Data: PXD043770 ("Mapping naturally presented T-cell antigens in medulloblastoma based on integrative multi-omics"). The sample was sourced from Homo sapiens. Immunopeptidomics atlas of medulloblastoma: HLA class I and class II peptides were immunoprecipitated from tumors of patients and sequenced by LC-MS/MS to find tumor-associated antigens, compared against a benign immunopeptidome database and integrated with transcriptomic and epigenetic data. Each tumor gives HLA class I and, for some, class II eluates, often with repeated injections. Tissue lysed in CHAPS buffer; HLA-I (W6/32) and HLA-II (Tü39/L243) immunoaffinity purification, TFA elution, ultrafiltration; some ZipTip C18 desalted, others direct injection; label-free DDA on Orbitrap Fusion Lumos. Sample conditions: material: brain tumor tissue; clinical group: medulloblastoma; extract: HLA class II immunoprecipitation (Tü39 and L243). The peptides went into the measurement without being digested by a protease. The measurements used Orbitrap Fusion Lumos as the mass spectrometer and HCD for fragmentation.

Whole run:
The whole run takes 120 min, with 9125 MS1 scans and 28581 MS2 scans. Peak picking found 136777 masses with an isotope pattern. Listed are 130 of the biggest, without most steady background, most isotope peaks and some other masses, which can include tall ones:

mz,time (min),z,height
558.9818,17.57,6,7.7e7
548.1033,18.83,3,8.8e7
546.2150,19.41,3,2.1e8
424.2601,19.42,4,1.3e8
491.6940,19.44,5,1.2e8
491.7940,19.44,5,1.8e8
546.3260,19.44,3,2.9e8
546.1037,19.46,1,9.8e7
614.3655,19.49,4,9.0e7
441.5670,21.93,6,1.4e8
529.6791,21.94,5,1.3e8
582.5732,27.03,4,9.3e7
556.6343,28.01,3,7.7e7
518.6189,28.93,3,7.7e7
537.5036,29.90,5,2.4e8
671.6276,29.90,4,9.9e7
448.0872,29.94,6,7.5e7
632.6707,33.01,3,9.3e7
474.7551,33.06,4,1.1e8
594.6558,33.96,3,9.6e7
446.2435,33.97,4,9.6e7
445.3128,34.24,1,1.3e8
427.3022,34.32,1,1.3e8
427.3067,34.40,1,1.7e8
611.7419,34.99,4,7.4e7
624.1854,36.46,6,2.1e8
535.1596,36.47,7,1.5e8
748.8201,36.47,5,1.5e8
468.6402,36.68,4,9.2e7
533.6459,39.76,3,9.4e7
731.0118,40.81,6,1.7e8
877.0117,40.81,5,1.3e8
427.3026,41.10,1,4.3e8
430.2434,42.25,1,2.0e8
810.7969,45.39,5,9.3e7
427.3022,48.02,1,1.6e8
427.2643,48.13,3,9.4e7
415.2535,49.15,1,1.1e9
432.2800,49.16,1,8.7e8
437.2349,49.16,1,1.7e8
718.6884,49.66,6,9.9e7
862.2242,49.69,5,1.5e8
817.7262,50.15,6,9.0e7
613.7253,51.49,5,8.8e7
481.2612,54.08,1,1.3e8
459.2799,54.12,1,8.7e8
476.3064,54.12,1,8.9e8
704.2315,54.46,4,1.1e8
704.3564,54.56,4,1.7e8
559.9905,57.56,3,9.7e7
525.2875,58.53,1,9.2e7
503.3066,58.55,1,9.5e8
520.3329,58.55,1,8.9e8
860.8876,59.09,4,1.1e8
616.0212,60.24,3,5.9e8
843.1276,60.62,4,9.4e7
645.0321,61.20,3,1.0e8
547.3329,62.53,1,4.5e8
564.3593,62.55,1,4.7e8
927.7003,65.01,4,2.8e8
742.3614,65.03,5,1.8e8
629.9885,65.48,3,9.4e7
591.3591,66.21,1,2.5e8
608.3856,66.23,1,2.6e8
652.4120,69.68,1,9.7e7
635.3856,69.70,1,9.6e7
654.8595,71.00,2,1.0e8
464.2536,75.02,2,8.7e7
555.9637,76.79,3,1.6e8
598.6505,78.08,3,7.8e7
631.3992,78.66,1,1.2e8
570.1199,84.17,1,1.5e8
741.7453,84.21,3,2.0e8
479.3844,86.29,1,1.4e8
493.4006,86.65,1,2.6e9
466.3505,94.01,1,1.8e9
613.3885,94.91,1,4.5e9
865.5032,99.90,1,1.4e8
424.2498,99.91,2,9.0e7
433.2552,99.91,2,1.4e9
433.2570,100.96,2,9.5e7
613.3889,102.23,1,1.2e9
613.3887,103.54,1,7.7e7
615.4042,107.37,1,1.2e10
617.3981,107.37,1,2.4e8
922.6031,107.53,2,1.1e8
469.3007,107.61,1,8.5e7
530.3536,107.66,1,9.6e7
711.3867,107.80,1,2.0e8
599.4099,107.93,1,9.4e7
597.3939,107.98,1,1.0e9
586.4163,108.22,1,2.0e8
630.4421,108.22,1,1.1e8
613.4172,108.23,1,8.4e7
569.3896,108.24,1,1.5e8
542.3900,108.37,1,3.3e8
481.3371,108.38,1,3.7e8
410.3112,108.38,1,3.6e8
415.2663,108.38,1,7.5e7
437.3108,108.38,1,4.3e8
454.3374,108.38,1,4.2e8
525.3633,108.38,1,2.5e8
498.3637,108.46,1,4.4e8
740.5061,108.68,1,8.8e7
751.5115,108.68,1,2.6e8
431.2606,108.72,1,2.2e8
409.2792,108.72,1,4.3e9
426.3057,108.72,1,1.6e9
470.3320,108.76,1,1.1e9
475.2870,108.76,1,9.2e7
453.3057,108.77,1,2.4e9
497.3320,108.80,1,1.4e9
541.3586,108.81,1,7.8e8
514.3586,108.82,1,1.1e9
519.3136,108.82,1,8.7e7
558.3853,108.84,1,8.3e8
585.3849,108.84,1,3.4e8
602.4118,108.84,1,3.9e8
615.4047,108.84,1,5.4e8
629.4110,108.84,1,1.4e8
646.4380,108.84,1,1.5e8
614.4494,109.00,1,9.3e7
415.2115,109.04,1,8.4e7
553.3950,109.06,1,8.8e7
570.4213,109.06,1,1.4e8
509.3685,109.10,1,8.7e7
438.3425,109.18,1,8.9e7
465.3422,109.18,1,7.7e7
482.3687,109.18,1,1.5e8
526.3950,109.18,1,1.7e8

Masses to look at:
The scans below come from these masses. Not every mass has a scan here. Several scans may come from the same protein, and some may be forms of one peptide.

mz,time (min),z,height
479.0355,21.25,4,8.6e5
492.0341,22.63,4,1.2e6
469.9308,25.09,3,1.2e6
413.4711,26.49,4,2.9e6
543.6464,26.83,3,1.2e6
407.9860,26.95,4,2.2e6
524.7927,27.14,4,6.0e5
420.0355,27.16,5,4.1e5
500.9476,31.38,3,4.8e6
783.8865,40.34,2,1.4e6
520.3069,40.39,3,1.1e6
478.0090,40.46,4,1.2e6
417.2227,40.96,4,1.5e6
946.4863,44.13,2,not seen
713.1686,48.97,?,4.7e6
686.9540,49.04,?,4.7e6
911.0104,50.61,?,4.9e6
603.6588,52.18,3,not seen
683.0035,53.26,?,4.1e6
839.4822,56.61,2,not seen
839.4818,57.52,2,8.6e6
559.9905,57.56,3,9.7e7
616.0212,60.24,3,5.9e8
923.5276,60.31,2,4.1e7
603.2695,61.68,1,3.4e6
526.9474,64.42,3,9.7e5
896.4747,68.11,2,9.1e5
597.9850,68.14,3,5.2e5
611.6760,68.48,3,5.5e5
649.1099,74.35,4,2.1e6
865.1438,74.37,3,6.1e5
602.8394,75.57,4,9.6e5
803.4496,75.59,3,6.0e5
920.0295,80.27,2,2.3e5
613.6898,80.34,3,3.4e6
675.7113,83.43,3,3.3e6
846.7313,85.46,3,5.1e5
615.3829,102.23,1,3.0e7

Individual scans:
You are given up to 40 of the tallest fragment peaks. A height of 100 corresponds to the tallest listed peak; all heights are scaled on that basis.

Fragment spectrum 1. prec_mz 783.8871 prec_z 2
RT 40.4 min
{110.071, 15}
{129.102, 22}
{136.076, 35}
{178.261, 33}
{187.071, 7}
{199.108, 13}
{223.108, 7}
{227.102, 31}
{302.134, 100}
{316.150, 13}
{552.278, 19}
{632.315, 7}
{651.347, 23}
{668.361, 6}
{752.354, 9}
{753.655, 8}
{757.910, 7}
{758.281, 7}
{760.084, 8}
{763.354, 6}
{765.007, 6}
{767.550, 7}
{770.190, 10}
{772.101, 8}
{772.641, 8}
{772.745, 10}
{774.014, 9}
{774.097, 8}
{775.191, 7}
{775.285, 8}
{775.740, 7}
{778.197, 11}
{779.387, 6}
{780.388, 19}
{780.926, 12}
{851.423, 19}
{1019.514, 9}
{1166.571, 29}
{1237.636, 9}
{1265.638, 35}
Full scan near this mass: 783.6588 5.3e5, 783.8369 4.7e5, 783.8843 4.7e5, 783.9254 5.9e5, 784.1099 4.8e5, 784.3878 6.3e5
Peak assignments: immonium H at 110.071 | y2-H2O at 187.071 | internal PE-CO at 199.108 | internal PE at 227.102 | y3 at 302.134 | b3 at 316.150 | b5 at 552.278 | b6 at 651.347 | b7 at 780.388 | b9-H2O at 1019.514 | b10 at 1166.571 | a11 at 1237.636 | b11 at 1265.638
ID: SDIVHVEKEEVPEG [90%]
Protein: Bcl-2-like protein 13 (BCL2L13, Q9BXK5)

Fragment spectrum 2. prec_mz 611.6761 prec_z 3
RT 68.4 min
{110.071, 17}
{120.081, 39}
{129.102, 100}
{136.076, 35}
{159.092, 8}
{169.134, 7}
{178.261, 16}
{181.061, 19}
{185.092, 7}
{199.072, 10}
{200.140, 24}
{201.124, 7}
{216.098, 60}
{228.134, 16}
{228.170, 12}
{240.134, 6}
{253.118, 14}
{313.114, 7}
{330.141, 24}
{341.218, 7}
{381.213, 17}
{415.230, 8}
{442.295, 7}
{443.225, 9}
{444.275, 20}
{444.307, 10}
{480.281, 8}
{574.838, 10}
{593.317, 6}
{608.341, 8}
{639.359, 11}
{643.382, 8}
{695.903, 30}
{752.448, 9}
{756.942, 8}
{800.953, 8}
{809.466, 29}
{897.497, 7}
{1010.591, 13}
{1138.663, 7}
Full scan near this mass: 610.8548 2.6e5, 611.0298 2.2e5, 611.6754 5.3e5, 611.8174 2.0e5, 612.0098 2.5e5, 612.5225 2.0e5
Peak assignments: immonium F at 120.081 | b2-NH3 at 199.072 | internal NI-CO at 200.140 | b2 at 216.098 | internal NI at 228.134 | internal VK at 228.170 | y2 at 253.118 | b3-NH3 at 313.114 | b3 at 330.141 | internal NIL at 341.218 | y3 at 381.213 | a4 at 415.230 | b4 at 443.225 | y4 at 480.281 | y10++ at 574.838 | y5 at 608.341 | y11++ at 639.359 | y12++ at 695.903 | y13++ at 752.448 | y14-NH3++ at 800.953 | y14++ at 809.466
ID: SQNILEGEKLLQVKFS [99%]
Protein: Cadherin-4 (CDH4, P55283)

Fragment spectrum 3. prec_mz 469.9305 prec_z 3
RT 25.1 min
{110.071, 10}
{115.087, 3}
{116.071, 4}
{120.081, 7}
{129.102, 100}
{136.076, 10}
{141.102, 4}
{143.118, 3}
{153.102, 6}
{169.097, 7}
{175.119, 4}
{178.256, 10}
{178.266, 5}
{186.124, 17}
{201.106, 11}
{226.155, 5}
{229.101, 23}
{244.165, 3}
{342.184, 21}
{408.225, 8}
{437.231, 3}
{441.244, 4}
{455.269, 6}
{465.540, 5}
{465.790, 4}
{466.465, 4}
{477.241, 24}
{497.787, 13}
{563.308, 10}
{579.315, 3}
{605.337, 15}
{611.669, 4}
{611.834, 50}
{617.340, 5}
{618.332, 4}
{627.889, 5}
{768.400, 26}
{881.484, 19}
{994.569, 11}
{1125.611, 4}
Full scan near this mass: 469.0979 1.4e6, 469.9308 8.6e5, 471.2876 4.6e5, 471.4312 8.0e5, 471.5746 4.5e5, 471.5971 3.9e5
Peak assignments: immonium Y at 136.076 | b2-NH3 at 169.097 | y1 at 175.119 | b2 at 186.124 | internal PM-CO at 201.106 | internal KP at 226.155 | internal PM at 229.101 | internal PMI at 342.184 | y11+++ at 408.225 | y8++ at 441.244 | internal PMII at 455.269 | y5 at 477.241 | y9++ at 497.787 | y10++ at 563.308 | y6 at 605.337 | y11++ at 611.834 | b12++ at 617.340 | internal PMIIY at 618.332 | y7 at 768.400 | y8 at 881.484 | y9 at 994.569 | y10 at 1125.611
ID: GKPMIIYKGGTSR [99%]
Protein: Gelsolin (GSN, P06396)

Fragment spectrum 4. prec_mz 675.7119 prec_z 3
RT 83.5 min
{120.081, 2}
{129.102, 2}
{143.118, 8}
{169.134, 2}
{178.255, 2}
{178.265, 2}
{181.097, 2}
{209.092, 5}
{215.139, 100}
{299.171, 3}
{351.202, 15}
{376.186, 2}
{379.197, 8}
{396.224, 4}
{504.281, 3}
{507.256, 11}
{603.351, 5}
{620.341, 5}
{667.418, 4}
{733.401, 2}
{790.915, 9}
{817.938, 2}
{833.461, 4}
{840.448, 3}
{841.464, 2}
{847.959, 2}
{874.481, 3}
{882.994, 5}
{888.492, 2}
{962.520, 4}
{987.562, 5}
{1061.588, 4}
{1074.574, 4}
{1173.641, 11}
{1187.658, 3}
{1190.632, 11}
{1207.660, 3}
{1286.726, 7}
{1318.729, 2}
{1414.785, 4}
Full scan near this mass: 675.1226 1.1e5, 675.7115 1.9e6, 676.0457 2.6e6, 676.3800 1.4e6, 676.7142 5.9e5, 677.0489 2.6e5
Peak assignments: immonium F at 120.081 | b2-H2O at 209.092 | y2 at 215.139 | internal GLQ at 299.171 | internal FDL at 376.186 | b4-H2O at 379.197 | internal PGLQ at 396.224 | internal VEKF at 504.281 | b5-H2O at 507.256 | b6-H2O at 620.341 | b12-H2O++ at 733.401 | b13-H2O++ at 790.915 | b14-NH3++ at 847.959 | b8-H2O at 962.520 | b9-H2O at 1061.588 | b10-H2O at 1190.632 | b11-H2O at 1318.729
ID: EPGLQIWRVEKFDLVPV [60%]
Protein: Gelsolin (GSN, P06396), if the peptide is right

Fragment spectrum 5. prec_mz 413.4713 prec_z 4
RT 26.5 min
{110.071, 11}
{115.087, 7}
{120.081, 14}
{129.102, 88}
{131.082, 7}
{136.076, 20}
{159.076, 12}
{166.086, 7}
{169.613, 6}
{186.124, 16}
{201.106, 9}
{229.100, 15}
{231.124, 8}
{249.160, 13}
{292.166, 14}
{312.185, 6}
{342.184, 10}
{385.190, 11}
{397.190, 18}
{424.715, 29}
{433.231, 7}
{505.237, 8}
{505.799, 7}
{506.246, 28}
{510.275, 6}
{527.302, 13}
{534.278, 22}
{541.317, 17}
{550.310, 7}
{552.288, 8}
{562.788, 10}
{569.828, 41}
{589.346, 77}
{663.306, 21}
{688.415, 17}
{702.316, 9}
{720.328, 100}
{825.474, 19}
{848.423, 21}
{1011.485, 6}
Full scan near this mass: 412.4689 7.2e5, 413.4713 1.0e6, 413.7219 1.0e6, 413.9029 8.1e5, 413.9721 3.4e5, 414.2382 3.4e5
Compared with scan 3, the neutral mass is about 243.09 Da heavier. The peaks in common include that scan's b2. Shifted by that mass, divided by the ion's charge: scan 3's y5 to 720.328 (y8 here), y6 to 848.423 (y9 here), y7 to 1011.485 (y10 here), y8++ to 562.788 (y11++ here).
Peak assignments: internal GT-CO at 131.082 | immonium Y at 136.076 | internal GT at 159.076 | b2 at 186.124 | internal PM-CO at 201.106 | internal PM at 229.100 | internal YK at 292.166 | b6-NH3++ at 312.185 | internal PMI at 342.184 | b4-NH3 at 397.190 | y9++ at 424.715 | y5 at 505.237 | y10++ at 506.246 | b5-NH3 at 510.275 | b5 at 527.302 | y11++ at 562.788 | y7 at 663.306 | y8-H2O at 702.316 | y8 at 720.328 | y9 at 848.423 | y10 at 1011.485
ID: GKPMIIYKGGTSREGG [90%]
Protein: Gelsolin (GSN, P06396)

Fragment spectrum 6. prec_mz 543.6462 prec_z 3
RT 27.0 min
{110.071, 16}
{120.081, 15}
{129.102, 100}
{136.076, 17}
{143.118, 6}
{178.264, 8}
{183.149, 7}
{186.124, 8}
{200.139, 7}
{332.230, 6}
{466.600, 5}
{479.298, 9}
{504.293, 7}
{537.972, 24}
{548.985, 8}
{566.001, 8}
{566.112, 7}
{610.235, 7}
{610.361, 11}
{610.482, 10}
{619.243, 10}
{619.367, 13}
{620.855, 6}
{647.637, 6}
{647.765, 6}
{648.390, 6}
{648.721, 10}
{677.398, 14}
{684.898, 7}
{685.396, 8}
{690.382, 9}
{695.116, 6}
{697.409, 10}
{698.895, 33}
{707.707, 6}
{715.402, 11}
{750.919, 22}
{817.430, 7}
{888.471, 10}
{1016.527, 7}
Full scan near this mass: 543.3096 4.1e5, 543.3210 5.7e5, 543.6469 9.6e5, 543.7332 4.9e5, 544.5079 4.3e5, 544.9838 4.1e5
Peak assignments: immonium H at 110.071 | immonium F at 120.081 | b2 at 200.139 | parent-NH3+++ at 537.972 | b13-NH3++ at 690.382 | b13++ at 698.895 | y13++ at 715.402 | y14++ at 750.919 | y7 at 817.430 | y8 at 888.471 | y9 at 1016.527
ID: KAATKIQASFRGHIT [90%]
Protein: Neuromodulin (GAP43, P17677)

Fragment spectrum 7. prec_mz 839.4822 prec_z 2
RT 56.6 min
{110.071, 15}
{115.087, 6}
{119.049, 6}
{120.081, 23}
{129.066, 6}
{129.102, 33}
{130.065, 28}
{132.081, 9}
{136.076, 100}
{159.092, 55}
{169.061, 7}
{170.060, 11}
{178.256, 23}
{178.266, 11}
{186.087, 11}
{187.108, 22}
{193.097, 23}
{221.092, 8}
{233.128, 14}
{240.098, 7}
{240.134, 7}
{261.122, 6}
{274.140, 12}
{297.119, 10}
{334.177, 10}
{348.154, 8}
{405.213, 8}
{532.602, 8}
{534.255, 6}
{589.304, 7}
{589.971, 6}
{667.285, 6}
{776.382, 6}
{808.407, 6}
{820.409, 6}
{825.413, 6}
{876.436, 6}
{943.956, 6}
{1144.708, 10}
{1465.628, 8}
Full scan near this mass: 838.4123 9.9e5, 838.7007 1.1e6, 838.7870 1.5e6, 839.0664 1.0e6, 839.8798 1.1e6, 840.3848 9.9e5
Peak assignments: immonium Y at 136.076 | y2 at 187.108 | a2 at 193.097 | b2 at 221.092 | y3 at 274.140 | b3 at 334.177 | internal PYS at 348.154 | b4 at 405.213 | y5 at 534.255 | b11 at 1144.708
ID: GYLAITKKVAVPYSPA [90%]
Protein: Carboxypeptidase E (CPE, P16870)

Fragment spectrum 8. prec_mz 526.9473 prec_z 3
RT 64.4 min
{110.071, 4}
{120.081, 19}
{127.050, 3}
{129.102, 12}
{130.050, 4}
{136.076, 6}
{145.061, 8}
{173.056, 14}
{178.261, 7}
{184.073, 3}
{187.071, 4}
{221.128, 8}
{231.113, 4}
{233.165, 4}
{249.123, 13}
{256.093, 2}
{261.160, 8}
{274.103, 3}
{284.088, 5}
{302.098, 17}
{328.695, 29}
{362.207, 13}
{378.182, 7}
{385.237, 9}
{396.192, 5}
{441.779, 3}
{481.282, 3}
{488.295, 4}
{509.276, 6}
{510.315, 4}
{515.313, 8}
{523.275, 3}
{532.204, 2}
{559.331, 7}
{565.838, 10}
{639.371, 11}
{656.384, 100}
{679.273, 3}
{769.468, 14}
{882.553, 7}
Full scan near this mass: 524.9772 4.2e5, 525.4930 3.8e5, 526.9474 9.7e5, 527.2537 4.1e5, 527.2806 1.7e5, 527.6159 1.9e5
Peak assignments: immonium F at 120.081 | y1-NH3 at 130.050 | a2 at 145.061 | b2 at 173.056 | internal GE at 187.071 | internal FT-CO at 221.128 | internal FT-H2O at 231.113 | internal FL-CO at 233.165 | internal FT at 249.123 | internal FL at 261.160 | a3 at 274.103 | b3-H2O at 284.088 | b3 at 302.098 | y6++ at 328.695 | internal TFL at 362.207 | internal FTF-H2O at 378.182 | y7++ at 385.237 | internal FTF at 396.192 | y8++ at 441.779 | y4 at 488.295 | internal FTFL at 509.276 | internal PAGRK at 510.315 | y9++ at 515.313 | b5-H2O at 532.204 | y5 at 559.331 | y10++ at 565.838 | y11++ at 639.371 | y6 at 656.384 | b6-H2O at 679.273 | y7 at 769.468 | y8 at 882.553
ID: DGEFTFLLPAGRKQ [99%]
Protein: Transmembrane emp24 domain-containing protein 1 (TMED1, Q13445)

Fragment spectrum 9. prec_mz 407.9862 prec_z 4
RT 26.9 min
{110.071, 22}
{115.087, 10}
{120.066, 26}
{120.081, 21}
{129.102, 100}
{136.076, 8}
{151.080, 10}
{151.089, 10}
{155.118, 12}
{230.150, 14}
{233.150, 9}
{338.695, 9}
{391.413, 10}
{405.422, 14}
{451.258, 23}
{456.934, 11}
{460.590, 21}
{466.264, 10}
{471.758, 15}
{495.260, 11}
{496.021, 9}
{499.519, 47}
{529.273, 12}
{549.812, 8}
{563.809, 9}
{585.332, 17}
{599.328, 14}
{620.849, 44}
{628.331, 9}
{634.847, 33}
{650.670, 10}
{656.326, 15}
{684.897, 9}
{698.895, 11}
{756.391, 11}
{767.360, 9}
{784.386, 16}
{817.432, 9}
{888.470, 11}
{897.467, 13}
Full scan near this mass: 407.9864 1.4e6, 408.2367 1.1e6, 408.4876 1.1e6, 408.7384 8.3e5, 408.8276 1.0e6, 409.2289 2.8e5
Same neutral mass as scan 6, at another charge and at about the same time. The peaks in common include that scan's b13++, y7 and y8.
Peak assignments: immonium H at 110.071 | y1 at 120.066 | immonium F at 120.081 | y2 at 233.150 | b13+++ at 466.264 | y11-NH3++ at 620.849 | b13++ at 698.895 | y7 at 817.432 | y8 at 888.470
ID: KAATKIQASFRGHIT [90%]
Protein: Neuromodulin (GAP43, P17677)

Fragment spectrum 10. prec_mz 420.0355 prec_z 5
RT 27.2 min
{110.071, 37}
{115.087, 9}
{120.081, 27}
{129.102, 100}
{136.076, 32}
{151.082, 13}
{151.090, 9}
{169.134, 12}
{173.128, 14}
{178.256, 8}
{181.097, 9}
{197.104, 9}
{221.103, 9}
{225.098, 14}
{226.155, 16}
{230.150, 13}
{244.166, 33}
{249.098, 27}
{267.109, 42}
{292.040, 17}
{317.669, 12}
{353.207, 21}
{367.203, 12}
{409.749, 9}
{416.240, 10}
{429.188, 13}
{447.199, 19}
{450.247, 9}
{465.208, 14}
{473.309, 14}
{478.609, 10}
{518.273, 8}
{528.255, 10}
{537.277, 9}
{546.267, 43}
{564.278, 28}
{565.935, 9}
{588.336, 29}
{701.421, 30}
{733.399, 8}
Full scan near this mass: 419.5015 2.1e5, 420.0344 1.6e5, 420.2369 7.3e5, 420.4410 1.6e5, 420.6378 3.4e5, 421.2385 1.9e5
Peak assignments: immonium H at 110.071 | y1-H2O at 129.102 | internal SH-CO at 197.104 | internal SH at 225.098 | y2-H2O at 226.155 | internal TK at 230.150 | y2 at 244.166 | b2-H2O at 249.098 | b2 at 267.109 | b4-H2O at 447.199 | internal PSHK at 450.247 | b4 at 465.208 | y4 at 473.309 | y13+++ at 478.609 | internal PSHKS at 537.277 | b5-H2O at 546.267 | b5 at 564.278 | y5 at 588.336 | y6 at 701.421
ID: EHPTVVPSHKSPVLDTKPK [90%]
Protein: Chloride channel CLIC-like protein 1 (CLCC1, Q96S66)

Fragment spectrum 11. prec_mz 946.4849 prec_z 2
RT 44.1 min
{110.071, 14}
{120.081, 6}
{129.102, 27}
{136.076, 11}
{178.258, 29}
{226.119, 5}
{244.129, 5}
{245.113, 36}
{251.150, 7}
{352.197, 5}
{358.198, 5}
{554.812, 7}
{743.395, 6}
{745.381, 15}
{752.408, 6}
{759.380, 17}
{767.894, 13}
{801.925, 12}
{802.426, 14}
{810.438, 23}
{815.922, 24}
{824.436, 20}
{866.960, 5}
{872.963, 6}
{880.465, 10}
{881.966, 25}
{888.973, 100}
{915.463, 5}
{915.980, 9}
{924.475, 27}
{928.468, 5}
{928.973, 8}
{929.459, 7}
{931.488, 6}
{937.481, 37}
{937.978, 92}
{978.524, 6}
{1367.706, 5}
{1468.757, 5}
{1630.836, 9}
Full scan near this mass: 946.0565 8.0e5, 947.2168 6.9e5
Peak assignments: immonium H at 110.071 | immonium F at 120.081 | immonium Y at 136.076 | b2-H2O at 226.119 | b2 at 244.129 | y2 at 245.113 | internal HL at 251.150 | internal THL at 352.197 | y3 at 358.198 | y9++ at 554.812 | y12++ at 743.395 | y6 at 752.408 | b12-NH3++ at 759.380 | b12++ at 767.894 | b13-NH3++ at 815.922 | b13++ at 824.436 | b14++ at 872.963 | y14-NH3++ at 880.465 | y14++ at 888.973 | parent-H2O++ at 937.481 | parent-NH3++ at 937.978 | y8-NH3 at 978.524 | y11-NH3 at 1367.706 | y12-NH3 at 1468.757 | b13-NH3 at 1630.836
ID: DKYTFELSRRTHLPE [99%]
Protein: Vitamin D-binding protein (GC, P02774)

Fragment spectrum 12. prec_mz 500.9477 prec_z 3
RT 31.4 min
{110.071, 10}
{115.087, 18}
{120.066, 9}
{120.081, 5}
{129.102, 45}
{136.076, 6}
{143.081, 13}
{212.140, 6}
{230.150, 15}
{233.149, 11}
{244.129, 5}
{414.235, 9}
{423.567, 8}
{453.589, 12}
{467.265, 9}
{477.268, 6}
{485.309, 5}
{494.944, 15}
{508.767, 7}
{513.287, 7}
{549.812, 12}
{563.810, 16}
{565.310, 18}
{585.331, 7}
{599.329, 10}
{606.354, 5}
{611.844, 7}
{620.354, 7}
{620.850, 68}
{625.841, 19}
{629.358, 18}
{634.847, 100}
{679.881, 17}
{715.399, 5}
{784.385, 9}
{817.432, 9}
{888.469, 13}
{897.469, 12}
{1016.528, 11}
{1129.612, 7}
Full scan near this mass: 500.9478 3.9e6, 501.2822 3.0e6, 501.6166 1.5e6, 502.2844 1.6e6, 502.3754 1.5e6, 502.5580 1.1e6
Against scan 9, the neutral mass is about 128.09 Da lighter. Shared peaks include scan 9's y1, y2, y7 and y8. Moved by the same mass, divided by the ion's charge: that scan's b13++ to 634.847 (b12++ here).
Peak assignments: immonium H at 110.071 | a2 at 115.087 | y1 at 120.066 | immonium F at 120.081 | b2 at 143.081 | internal TK-H2O at 212.140 | internal TK at 230.150 | y2 at 233.149 | b3 at 244.129 | y12+++ at 453.589 | y13+++ at 477.268 | b5 at 485.309 | parent-H2O+++ at 494.944 | y9++ at 508.767 | y10++ at 565.310 | y11-H2O++ at 620.354 | y11-NH3++ at 620.850 | b12-H2O++ at 625.841 | y11++ at 629.358 | b12++ at 634.847 | y12++ at 679.881 | y13++ at 715.399 | y7 at 817.432 | y8 at 888.469 | y9 at 1016.528 | y10 at 1129.612
ID: AATKIQASFRGHIT [99%]
Protein: Neuromodulin (GAP43, P17677)

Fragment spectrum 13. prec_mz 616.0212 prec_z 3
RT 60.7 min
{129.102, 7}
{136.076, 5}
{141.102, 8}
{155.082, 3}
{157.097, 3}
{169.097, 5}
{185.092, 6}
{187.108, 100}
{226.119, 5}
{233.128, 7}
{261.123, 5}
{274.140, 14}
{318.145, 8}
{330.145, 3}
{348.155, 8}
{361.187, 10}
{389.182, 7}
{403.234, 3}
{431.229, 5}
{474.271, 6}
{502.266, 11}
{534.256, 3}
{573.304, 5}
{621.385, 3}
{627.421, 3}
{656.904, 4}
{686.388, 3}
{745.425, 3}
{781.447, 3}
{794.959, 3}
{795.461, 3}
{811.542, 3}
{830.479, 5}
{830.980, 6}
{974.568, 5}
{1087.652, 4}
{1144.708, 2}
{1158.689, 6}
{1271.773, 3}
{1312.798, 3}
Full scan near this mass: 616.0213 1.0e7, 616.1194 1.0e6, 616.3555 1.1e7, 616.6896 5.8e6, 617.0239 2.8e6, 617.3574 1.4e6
Relative to scan 7, the neutral mass is about 168.09 Da heavier. Shared peaks include scan 7's y2, y3 and y5. Shifted by that mass: that scan's b2 to 389.182 (b4 here), b3 to 502.266 (b5 here), b4 to 573.304 (b6 here), b11 to 1312.798 (b13 here).
Peak assignments: immonium Y at 136.076 | a2 at 141.102 | internal PG at 155.082 | internal SP-CO at 157.097 | b2 at 169.097 | internal SP at 185.092 | y2 at 187.108 | b3 at 226.119 | internal PY-CO at 233.128 | internal PY at 261.123 | y3 at 274.140 | internal PGY at 318.145 | internal PYS-H2O at 330.145 | internal PYS at 348.155 | a4 at 361.187 | b4 at 389.182 | internal PGYL at 431.229 | a5 at 474.271 | b5 at 502.266 | y5 at 534.256 | b6 at 573.304 | b13++ at 656.904 | b7 at 686.388 | b16++ at 830.479 | b16++ isotope at 830.980 | b13 at 1312.798
ID: APGYLAITKKVAVPYSPA [99%]
Protein: Carboxypeptidase E (CPE, P16870)

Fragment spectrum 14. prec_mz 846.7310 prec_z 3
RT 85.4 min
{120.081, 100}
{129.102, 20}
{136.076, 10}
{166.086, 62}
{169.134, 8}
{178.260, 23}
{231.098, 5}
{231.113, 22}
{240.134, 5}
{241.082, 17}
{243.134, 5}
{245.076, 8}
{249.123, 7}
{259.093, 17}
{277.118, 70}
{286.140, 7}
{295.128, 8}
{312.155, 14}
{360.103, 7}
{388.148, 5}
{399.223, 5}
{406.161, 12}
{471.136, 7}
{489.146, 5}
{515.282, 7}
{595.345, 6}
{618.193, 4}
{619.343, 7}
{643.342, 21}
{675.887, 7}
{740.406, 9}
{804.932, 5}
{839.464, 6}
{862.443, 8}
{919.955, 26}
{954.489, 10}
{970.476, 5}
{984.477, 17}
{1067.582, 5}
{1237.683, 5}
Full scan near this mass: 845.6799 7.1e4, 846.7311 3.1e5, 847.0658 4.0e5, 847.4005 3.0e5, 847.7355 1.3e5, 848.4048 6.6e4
Peak assignments: immonium F at 120.081 | y1 at 166.086 | a2 at 231.098 | b2-H2O at 241.082 | internal LE at 243.134 | internal ED at 245.076 | b2 at 259.093 | y2-H2O at 277.118 | internal DLG at 286.140 | y2 at 295.128 | internal PVD at 312.155 | internal EDD at 360.103 | internal DLGL at 399.223 | y3-H2O at 406.161 | internal EEDD at 489.146 | b4 at 515.282 | internal PVDLGL at 595.345 | b11++ at 619.343 | b5 at 643.342 | b12++ at 675.887 | b14++ at 804.932 | b7 at 839.464 | b15++ at 862.443 | b16++ at 919.955 | b8 at 954.489 | b17++ at 984.477 | b9 at 1067.582 | b11 at 1237.683
ID: [Acetyl]-SEKKQPVDLGLLEEDDEFEEF [99%]
Protein: 26S proteasome complex subunit SEM1 (SEM1, P60896)

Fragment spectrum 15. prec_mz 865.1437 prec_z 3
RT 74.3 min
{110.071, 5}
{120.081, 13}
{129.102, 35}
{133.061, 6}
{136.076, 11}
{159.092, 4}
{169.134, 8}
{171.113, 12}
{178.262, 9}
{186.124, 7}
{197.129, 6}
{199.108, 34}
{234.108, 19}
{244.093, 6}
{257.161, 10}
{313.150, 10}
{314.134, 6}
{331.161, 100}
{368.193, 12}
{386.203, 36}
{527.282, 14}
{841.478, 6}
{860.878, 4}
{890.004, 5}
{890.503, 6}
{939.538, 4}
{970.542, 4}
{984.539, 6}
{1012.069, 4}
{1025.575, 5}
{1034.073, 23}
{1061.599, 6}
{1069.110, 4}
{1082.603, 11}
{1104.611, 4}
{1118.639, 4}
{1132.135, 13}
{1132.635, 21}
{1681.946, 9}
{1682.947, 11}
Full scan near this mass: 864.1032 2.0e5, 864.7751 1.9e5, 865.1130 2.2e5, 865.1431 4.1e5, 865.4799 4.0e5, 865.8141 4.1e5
Peak assignments: b3-H2O++ at 120.081 | y1 at 133.061 | immonium W at 159.092 | internal VP-CO at 169.134 | internal GL at 171.113 | internal GK at 186.124 | internal VP at 197.129 | internal PT at 199.108 | y2 at 234.108 | b3 at 257.161 | y3-H2O at 313.150 | y3-NH3 at 314.134 | y3 at 331.161 | b4-H2O at 368.193 | b4 at 386.203 | y5 at 527.282 | b17++ at 984.539 | b18++ at 1034.073 | b19++ at 1082.603 | y19++ at 1104.611 | b20++ at 1132.135 | b20++ isotope at 1132.635
ID: AGKEPGLQIWRVEKFDLVPVPTN [90%]
Protein: Gelsolin (GSN, P06396)

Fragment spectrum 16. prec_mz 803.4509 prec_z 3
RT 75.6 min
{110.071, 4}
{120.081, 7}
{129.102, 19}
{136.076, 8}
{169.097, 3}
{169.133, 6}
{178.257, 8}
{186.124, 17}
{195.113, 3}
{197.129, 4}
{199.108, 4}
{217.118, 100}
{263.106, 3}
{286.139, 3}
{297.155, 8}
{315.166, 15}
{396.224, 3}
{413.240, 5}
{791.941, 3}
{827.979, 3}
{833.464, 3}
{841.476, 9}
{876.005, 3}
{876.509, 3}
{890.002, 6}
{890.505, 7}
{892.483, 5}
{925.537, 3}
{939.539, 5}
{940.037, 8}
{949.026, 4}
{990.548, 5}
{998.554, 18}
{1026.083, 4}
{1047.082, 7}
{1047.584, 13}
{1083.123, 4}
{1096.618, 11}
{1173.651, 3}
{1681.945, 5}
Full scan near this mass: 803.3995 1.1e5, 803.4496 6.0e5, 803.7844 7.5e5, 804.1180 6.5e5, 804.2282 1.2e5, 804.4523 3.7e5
Peak assignments: immonium F at 120.081 | b2-NH3 at 169.097 | internal VP-CO at 169.133 | b2 at 186.124 | internal VP at 197.129 | y2-H2O at 199.108 | y2 at 217.118 | b3-H2O at 297.155 | b3 at 315.166 | internal PGLQ at 396.224 | y4 at 413.240 | y14-NH3++ at 841.476 | b15++ at 892.483 | b16++ at 949.026 | y17-NH3++ at 990.548 | b17++ at 998.554 | b18++ at 1047.082 | y18++ at 1047.584 | b19++ at 1096.618 | y14-NH3 at 1681.945
ID: GKEPGLQIWRVEKFDLVPVPT [90%]
Protein: Gelsolin (GSN, P06396)

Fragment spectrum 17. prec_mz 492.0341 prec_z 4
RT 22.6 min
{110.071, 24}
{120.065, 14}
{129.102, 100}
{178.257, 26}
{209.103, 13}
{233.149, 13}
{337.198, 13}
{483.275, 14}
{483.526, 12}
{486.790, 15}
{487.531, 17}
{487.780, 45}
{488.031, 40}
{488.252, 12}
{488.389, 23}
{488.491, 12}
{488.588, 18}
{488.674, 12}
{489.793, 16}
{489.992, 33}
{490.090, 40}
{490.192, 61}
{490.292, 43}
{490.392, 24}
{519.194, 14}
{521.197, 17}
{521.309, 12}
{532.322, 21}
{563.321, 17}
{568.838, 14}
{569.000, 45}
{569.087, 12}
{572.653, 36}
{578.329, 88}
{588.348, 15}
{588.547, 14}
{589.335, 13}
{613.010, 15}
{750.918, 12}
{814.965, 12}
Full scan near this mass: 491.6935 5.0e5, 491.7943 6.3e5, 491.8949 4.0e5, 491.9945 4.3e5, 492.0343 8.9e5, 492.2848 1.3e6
Against scan 9, this peptide measures about 336.19 Da heavier. Recurring here: that scan's y1 and y2. Shifted by that mass, divided by the ion's charge: that scan's b13+++ to 578.329 (b16+++ here).
Peak assignments: immonium H at 110.071 | y1 at 120.065 | y2 at 233.149 | b3 at 337.198 | parent-H2O++++ at 487.531 | parent-NH3++++ at 487.780 | parent-NH3++++ isotope at 488.031 | b16+++ at 578.329 | y16+++ at 589.335 | y17+++ at 613.010 | y14++ at 750.918 | y15++ at 814.965
ID: KAHKAATKIQASFRGHIT [90%]
Protein: Neuromodulin (GAP43, P17677)

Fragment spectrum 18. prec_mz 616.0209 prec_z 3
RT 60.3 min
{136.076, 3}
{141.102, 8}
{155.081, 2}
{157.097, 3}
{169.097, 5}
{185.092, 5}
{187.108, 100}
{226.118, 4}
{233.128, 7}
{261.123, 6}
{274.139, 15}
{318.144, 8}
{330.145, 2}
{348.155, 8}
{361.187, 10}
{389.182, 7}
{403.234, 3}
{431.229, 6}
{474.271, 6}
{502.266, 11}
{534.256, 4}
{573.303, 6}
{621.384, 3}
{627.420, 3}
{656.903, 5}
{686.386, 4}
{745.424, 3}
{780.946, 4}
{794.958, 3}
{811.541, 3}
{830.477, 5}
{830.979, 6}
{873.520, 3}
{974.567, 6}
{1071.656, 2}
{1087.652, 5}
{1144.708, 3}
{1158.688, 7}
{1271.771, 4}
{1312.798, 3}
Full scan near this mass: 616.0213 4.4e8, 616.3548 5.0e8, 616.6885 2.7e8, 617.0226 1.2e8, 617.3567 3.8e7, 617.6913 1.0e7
Same precursor as scan 13 and at about the same time. The peaks in common include that scan's b6, b7, b13, b13++, b16++, y2, y3 and y5.
Peak assignments: immonium Y at 136.076 | a2 at 141.102 | internal PG at 155.081 | internal SP-CO at 157.097 | b2 at 169.097 | internal SP at 185.092 | y2 at 187.108 | b3 at 226.118 | internal PY-CO at 233.128 | internal PY at 261.123 | y3 at 274.139 | internal PGY at 318.144 | internal PYS-H2O at 330.145 | internal PYS at 348.155 | a4 at 361.187 | b4 at 389.182 | internal PGYL at 431.229 | a5 at 474.271 | b5 at 502.266 | y5 at 534.256 | b6 at 573.303 | b13++ at 656.903 | b7 at 686.386 | b16++ at 830.477 | b16++ isotope at 830.979 | b13 at 1312.798
ID: APGYLAITKKVAVPYSPA [99%]
Protein: Carboxypeptidase E (CPE, P16870)

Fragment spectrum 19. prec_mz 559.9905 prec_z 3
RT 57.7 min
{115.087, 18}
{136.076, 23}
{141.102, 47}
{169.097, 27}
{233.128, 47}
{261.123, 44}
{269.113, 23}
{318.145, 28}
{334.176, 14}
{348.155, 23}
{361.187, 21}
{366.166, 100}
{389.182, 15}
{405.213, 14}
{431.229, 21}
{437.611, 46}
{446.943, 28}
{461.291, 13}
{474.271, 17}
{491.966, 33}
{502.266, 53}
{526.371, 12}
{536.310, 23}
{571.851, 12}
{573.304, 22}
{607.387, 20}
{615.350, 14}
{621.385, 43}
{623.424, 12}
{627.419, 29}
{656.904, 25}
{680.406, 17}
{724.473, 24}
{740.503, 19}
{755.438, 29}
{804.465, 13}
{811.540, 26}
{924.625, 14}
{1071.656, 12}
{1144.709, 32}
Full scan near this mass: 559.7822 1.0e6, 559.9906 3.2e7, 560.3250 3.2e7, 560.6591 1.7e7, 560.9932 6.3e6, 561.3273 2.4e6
Against scan 18, this peptide measures about 168.09 Da lighter. Recurring here: scan 18's b2, b4, b5, b6 and b13++. Moved by the same mass: that scan's y5 to 366.166 (y3 here).
Peak assignments: immonium Y at 136.076 | a2 at 141.102 | b2 at 169.097 | y2 at 269.113 | internal PGY at 318.145 | internal GYL at 334.176 | y3-H2O at 348.155 | a4 at 361.187 | y3 at 366.166 | b4 at 389.182 | internal GYLA at 405.213 | internal PGYL at 431.229 | a5 at 474.271 | b5 at 502.266 | y15+++ at 536.310 | b11++ at 571.851 | b6 at 573.304 | internal PGYLAI at 615.350 | b13++ at 656.904 | y14++ at 755.438
ID: APGYLAITKKVAVPYS [90%]
Protein: Carboxypeptidase E (CPE, P16870)

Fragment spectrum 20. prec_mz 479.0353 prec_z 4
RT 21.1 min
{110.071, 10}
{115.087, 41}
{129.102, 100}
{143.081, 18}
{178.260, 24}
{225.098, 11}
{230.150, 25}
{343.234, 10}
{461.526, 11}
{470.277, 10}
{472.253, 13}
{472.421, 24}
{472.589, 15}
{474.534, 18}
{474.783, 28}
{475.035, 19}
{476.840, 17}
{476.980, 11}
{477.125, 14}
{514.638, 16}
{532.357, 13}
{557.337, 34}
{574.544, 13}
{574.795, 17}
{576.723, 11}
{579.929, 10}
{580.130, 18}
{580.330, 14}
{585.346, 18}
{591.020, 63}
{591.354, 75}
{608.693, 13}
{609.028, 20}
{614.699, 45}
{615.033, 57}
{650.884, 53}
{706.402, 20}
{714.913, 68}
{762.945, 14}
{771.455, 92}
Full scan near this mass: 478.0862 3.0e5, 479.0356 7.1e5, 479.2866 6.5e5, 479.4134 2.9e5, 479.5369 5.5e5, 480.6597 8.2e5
Compared with scan 12, this peptide measures about 412.29 Da heavier. Recurring here: scan 12's b2. Shifted by that mass, divided by the ion's charge: that scan's y1 to 532.357 (y4 here), y9++ to 714.913 (y12++ here), y10++ to 771.455 (y13++ here), y12+++ to 591.020 (y15+++ here), y13+++ to 614.699 (y16+++ here).
Peak assignments: immonium H at 110.071 | a2 at 115.087 | y1-H2O at 129.102 | b2 at 143.081 | internal TK at 230.150 | internal TKI at 343.234 | parent-H2O++++ at 474.534 | parent-NH3++++ at 474.783 | parent-NH3++++ isotope at 475.035 | y13+++ at 514.638 | y4 at 532.357 | y14+++ at 557.337 | y15+++ at 591.020 | y15+++ isotope at 591.354 | y16+++ at 614.699 | y16+++ isotope at 615.033 | y11++ at 650.884 | y12-NH3++ at 706.402 | y12++ at 714.913 | y13-NH3++ at 762.945 | y13++ at 771.455
ID: AATKIQASFRGHITRKK [90%]
Protein: Neuromodulin (GAP43, P17677)

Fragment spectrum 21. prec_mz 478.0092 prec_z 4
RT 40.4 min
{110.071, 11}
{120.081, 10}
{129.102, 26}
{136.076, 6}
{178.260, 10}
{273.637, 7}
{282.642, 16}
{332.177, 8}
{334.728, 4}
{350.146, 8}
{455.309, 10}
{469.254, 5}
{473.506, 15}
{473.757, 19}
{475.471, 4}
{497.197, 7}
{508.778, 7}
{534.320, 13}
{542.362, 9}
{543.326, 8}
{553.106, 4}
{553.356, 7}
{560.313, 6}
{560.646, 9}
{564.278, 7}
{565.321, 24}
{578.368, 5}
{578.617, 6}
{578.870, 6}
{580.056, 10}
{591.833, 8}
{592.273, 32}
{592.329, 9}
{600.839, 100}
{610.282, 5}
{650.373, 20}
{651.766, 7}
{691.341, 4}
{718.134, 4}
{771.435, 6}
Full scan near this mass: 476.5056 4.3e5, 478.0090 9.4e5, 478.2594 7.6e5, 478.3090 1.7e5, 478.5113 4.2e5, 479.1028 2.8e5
Peak assignments: immonium H at 110.071 | b3-H2O at 350.146 | parent-H2O++++ at 473.506 | parent-NH3++++ at 473.757 | b4 at 497.197 | y8++ at 508.778 | y14+++ at 560.313 | y14+++ isotope at 560.646 | y9++ at 565.321 | y10-H2O++ at 591.833 | b5-H2O at 592.273 | y10-NH3++ at 592.329 | y10++ at 600.839 | b5 at 610.282 | y11++ at 650.373 | b6-H2O at 691.341 | y13++ at 771.435
ID: ETHEIVALKRVRLDDD [90%]
Protein: Cyclin-dependent kinase 5 (CDK5, Q00535)

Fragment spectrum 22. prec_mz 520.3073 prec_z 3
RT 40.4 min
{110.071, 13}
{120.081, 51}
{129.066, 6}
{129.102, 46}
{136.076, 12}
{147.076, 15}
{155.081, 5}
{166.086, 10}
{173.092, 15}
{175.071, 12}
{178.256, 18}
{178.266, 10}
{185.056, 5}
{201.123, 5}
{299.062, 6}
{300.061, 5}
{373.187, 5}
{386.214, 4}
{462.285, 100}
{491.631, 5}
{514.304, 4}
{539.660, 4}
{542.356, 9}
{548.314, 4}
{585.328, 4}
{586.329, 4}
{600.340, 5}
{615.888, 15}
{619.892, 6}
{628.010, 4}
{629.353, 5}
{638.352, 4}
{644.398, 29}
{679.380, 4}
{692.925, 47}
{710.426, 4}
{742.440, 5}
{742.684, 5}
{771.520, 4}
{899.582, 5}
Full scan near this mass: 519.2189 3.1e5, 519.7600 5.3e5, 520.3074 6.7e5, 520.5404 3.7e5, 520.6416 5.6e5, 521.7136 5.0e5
Peak assignments: immonium F at 120.081 | y2-H2O at 129.066 | y2 at 147.076 | b2 at 175.071 | internal PGFA at 373.187 | y13+++ at 462.285 | parent-H2O+++ at 514.304 | y10++ at 542.356 | y11++ at 615.888 | y12++ at 644.398 | y13++ at 692.925 | b14++ at 742.440 | y7 at 771.520 | y8 at 899.582
ID: SSPGFAIQKIRVKAG [99%]
Protein: Lipoprotein lipase (LPL, P06858)

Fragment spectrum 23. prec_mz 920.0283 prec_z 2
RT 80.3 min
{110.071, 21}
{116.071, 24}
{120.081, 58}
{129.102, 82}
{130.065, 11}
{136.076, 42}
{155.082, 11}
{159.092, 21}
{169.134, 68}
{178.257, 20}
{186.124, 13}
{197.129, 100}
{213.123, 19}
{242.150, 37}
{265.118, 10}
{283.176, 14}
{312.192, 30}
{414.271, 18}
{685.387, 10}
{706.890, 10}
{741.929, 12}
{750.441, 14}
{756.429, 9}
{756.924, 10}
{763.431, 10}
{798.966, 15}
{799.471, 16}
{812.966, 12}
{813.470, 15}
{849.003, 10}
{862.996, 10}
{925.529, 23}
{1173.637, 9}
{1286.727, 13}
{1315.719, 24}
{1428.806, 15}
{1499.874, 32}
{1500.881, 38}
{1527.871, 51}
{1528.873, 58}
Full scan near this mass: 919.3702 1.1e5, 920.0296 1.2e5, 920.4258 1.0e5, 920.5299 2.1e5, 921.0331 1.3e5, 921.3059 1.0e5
Peak assignments: y1 at 116.071 | immonium F at 120.081 | immonium W at 159.092 | y2-H2O at 197.129 | b2 at 242.150 | y3 at 312.192 | b13++ at 812.966 | b13++ isotope at 813.470 | b7 at 925.529 | b10 at 1315.719 | b11 at 1428.806 | a12 at 1499.874 | a12 isotope at 1500.881 | b12 at 1527.871 | b12 isotope at 1528.873
ID: LQIWRVEKFDLVPVP [99%]
Protein: Gelsolin (GSN, P06396)

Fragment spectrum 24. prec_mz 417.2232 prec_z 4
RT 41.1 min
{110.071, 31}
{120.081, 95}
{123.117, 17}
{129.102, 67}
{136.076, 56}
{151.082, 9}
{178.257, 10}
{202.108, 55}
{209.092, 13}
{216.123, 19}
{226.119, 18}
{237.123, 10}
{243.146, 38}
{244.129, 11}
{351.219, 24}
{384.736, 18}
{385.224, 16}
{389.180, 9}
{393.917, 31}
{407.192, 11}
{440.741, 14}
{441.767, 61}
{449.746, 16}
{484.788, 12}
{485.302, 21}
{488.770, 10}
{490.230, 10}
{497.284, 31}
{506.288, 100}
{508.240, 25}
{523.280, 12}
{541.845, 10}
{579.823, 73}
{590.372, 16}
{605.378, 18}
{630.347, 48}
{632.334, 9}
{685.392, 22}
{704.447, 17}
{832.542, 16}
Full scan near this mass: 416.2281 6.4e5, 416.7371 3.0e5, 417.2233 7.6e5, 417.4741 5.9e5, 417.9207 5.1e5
Relative to scan 11, this peptide measures about 226.09 Da lighter. Recurring here: scan 11's b2. Shifted by that mass, divided by the ion's charge: scan 11's y9++ to 441.767 (y7++ here), y12++ to 630.347 (y10++ here).
Peak assignments: immonium H at 110.071 | immonium F at 120.081 | immonium Y at 136.076 | b2-H2O at 226.119 | b2 at 244.129 | y6++ at 385.224 | b3-H2O at 389.180 | b3 at 407.192 | y7++ at 441.767 | b4-H2O at 490.230 | y8-H2O++ at 497.284 | y8++ at 506.288 | b4 at 508.240 | y9++ at 579.823 | y10++ at 630.347
ID: DKYTFELSRRTHL [98%]
Protein: Vitamin D-binding protein (GC, P02774)

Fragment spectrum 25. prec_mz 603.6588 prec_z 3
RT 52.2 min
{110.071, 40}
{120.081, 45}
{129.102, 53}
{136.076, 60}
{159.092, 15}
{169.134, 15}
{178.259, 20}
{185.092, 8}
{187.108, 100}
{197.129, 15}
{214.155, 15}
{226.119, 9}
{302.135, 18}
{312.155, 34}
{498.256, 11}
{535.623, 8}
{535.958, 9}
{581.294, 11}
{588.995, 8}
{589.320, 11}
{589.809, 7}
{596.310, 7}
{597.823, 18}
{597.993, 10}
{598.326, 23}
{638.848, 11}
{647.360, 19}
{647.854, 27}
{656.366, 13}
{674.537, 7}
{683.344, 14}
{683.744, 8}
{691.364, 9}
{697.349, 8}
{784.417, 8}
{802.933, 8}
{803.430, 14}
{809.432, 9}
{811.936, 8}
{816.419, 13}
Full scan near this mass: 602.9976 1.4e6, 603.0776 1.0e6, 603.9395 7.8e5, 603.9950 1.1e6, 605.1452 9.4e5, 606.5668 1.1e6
Peak assignments: immonium W at 159.092 | internal VP-CO at 169.134 | y2 at 187.108 | internal VP at 197.129 | a2 at 214.155 | y3 at 302.135 | internal PVD at 312.155 | y5 at 498.256 | b10-H2O++ at 597.823 | b10-H2O++ isotope at 598.326 | b11-H2O++ at 647.360 | b11-NH3++ at 647.854 | b11++ at 656.366 | y14++ at 784.417 | b14-H2O++ at 802.933 | b14-NH3++ at 803.430 | b6-NH3 at 809.432 | b14++ at 811.936
ID: QIWRIEGSNKVPVDPA [90%]
Protein: Gelsolin (GSN, P06396)

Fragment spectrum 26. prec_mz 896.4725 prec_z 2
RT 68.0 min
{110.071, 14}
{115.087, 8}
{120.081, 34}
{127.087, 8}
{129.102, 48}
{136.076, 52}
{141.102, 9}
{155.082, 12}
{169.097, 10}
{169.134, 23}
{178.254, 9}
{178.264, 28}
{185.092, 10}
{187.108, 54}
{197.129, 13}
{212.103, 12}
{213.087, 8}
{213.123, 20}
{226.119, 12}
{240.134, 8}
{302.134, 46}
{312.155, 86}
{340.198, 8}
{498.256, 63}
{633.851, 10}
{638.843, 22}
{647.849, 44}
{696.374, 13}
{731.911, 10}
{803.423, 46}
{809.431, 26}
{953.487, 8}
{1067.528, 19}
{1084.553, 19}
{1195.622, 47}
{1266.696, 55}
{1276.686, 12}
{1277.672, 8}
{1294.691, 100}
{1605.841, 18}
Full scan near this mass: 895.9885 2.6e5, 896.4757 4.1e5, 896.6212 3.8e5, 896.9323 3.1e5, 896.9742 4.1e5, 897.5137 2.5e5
Against scan 25, this peptide measures about 17.02 Da lighter. Recurring here: scan 25's y2, y3 and y5. Moved by the same mass, divided by the ion's charge: that scan's b11++ to 647.849, b14++ to 803.423.
Peak assignments: y2-H2O at 169.097 | internal DP-CO at 185.092 | y2 at 187.108 | a2 at 197.129 | internal DP at 213.087 | y3 at 302.134 | internal PVD at 312.155 | y5 at 498.256 | b11-H2O++ at 638.843 | b11++ at 647.849 | b12++ at 696.374 | b14++ at 803.423 | b6 at 809.431 | b8 at 953.487 | b9 at 1067.528 | b10 at 1195.622 | a11 at 1266.696 | b11-H2O at 1276.686 | b11-NH3 at 1277.672 | b11 at 1294.691 | b14 at 1605.841
ID: [Gln->pyro-Glu]-QIWRIEGSNKVPVDPA [99%]
Protein: Gelsolin (GSN, P06396)

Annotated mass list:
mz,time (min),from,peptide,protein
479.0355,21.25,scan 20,AATKIQASFRGHITRKK,GAP43
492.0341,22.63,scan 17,KAHKAATKIQASFRGHIT,GAP43
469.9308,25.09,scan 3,GKPMIIYKGGTSR,GSN
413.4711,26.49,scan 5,GKPMIIYKGGTSREGG,GSN
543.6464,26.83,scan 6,KAATKIQASFRGHIT,GAP43
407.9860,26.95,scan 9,KAATKIQASFRGHIT,GAP43
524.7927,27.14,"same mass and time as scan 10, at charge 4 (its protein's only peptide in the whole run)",EHPTVVPSHKSPVLDTKPK,CLCC1 (rests on one peptide)
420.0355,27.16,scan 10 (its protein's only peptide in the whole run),EHPTVVPSHKSPVLDTKPK,CLCC1 (rests on one peptide)
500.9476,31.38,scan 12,AATKIQASFRGHIT,GAP43
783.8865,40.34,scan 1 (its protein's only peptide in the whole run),SDIVHVEKEEVPEG,BCL2L13 (rests on one peptide)
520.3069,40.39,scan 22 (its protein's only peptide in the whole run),SSPGFAIQKIRVKAG,LPL (rests on one peptide)
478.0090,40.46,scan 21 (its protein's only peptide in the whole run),ETHEIVALKRVRLDDD,CDK5 (rests on one peptide)
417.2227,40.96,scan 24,DKYTFELSRRTHL,GC
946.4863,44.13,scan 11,DKYTFELSRRTHLPE,GC
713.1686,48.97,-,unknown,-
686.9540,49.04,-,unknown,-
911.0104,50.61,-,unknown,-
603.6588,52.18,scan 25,QIWRIEGSNKVPVDPA,GSN
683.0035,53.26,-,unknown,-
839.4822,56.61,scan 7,GYLAITKKVAVPYSPA,CPE
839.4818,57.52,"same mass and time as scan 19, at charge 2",APGYLAITKKVAVPYS,CPE
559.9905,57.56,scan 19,APGYLAITKKVAVPYS,CPE
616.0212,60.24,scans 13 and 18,APGYLAITKKVAVPYSPA,CPE
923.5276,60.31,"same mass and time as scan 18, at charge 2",APGYLAITKKVAVPYSPA,CPE
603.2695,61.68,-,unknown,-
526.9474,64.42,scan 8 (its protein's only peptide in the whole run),DGEFTFLLPAGRKQ,TMED1 (rests on one peptide)
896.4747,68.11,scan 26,[Gln->pyro-Glu]-QIWRIEGSNKVPVDPA,GSN
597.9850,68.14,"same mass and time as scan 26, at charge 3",[Gln->pyro-Glu]-QIWRIEGSNKVPVDPA,GSN
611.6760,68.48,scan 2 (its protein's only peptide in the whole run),SQNILEGEKLLQVKFS,CDH4 (rests on one peptide)
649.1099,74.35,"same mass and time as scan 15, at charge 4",AGKEPGLQIWRVEKFDLVPVPTN,GSN
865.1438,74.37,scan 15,AGKEPGLQIWRVEKFDLVPVPTN,GSN
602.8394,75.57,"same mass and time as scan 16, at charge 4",GKEPGLQIWRVEKFDLVPVPT,GSN
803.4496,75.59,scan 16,GKEPGLQIWRVEKFDLVPVPT,GSN
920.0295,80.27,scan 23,LQIWRVEKFDLVPVP,GSN
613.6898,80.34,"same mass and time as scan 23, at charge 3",LQIWRVEKFDLVPVP,GSN
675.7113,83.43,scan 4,EPGLQIWRVEKFDLVPV (uncertain),"GSN, if the peptide is right"
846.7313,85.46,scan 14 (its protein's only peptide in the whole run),[Acetyl]-SEKKQPVDLGLLEEDDEFEEF,SEM1 (rests on one peptide)
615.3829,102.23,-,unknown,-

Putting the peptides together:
- Scans 3, 5, 15, 16, 23, 25 and 26: 6 peptides of Gelsolin (GSN, P06396). These scans cover residues 62-84, 448-463 and 541-556 of its 782 residues. Scan 4 may belong here too.
- Scans 6, 9, 12, 17 and 20: 4 peptides of Neuromodulin (GAP43, P17677). These scans cover residues 30-50 of its 238 residues.
- Scans 7, 13, 18 and 19: 3 peptides of Carboxypeptidase E (CPE, P16870). These scans cover residues 425-442 of its 476 residues.
- Scans 11 and 24: 2 peptides of Vitamin D-binding protein (GC, P02774). These scans cover residues 344-358 of its 474 residues.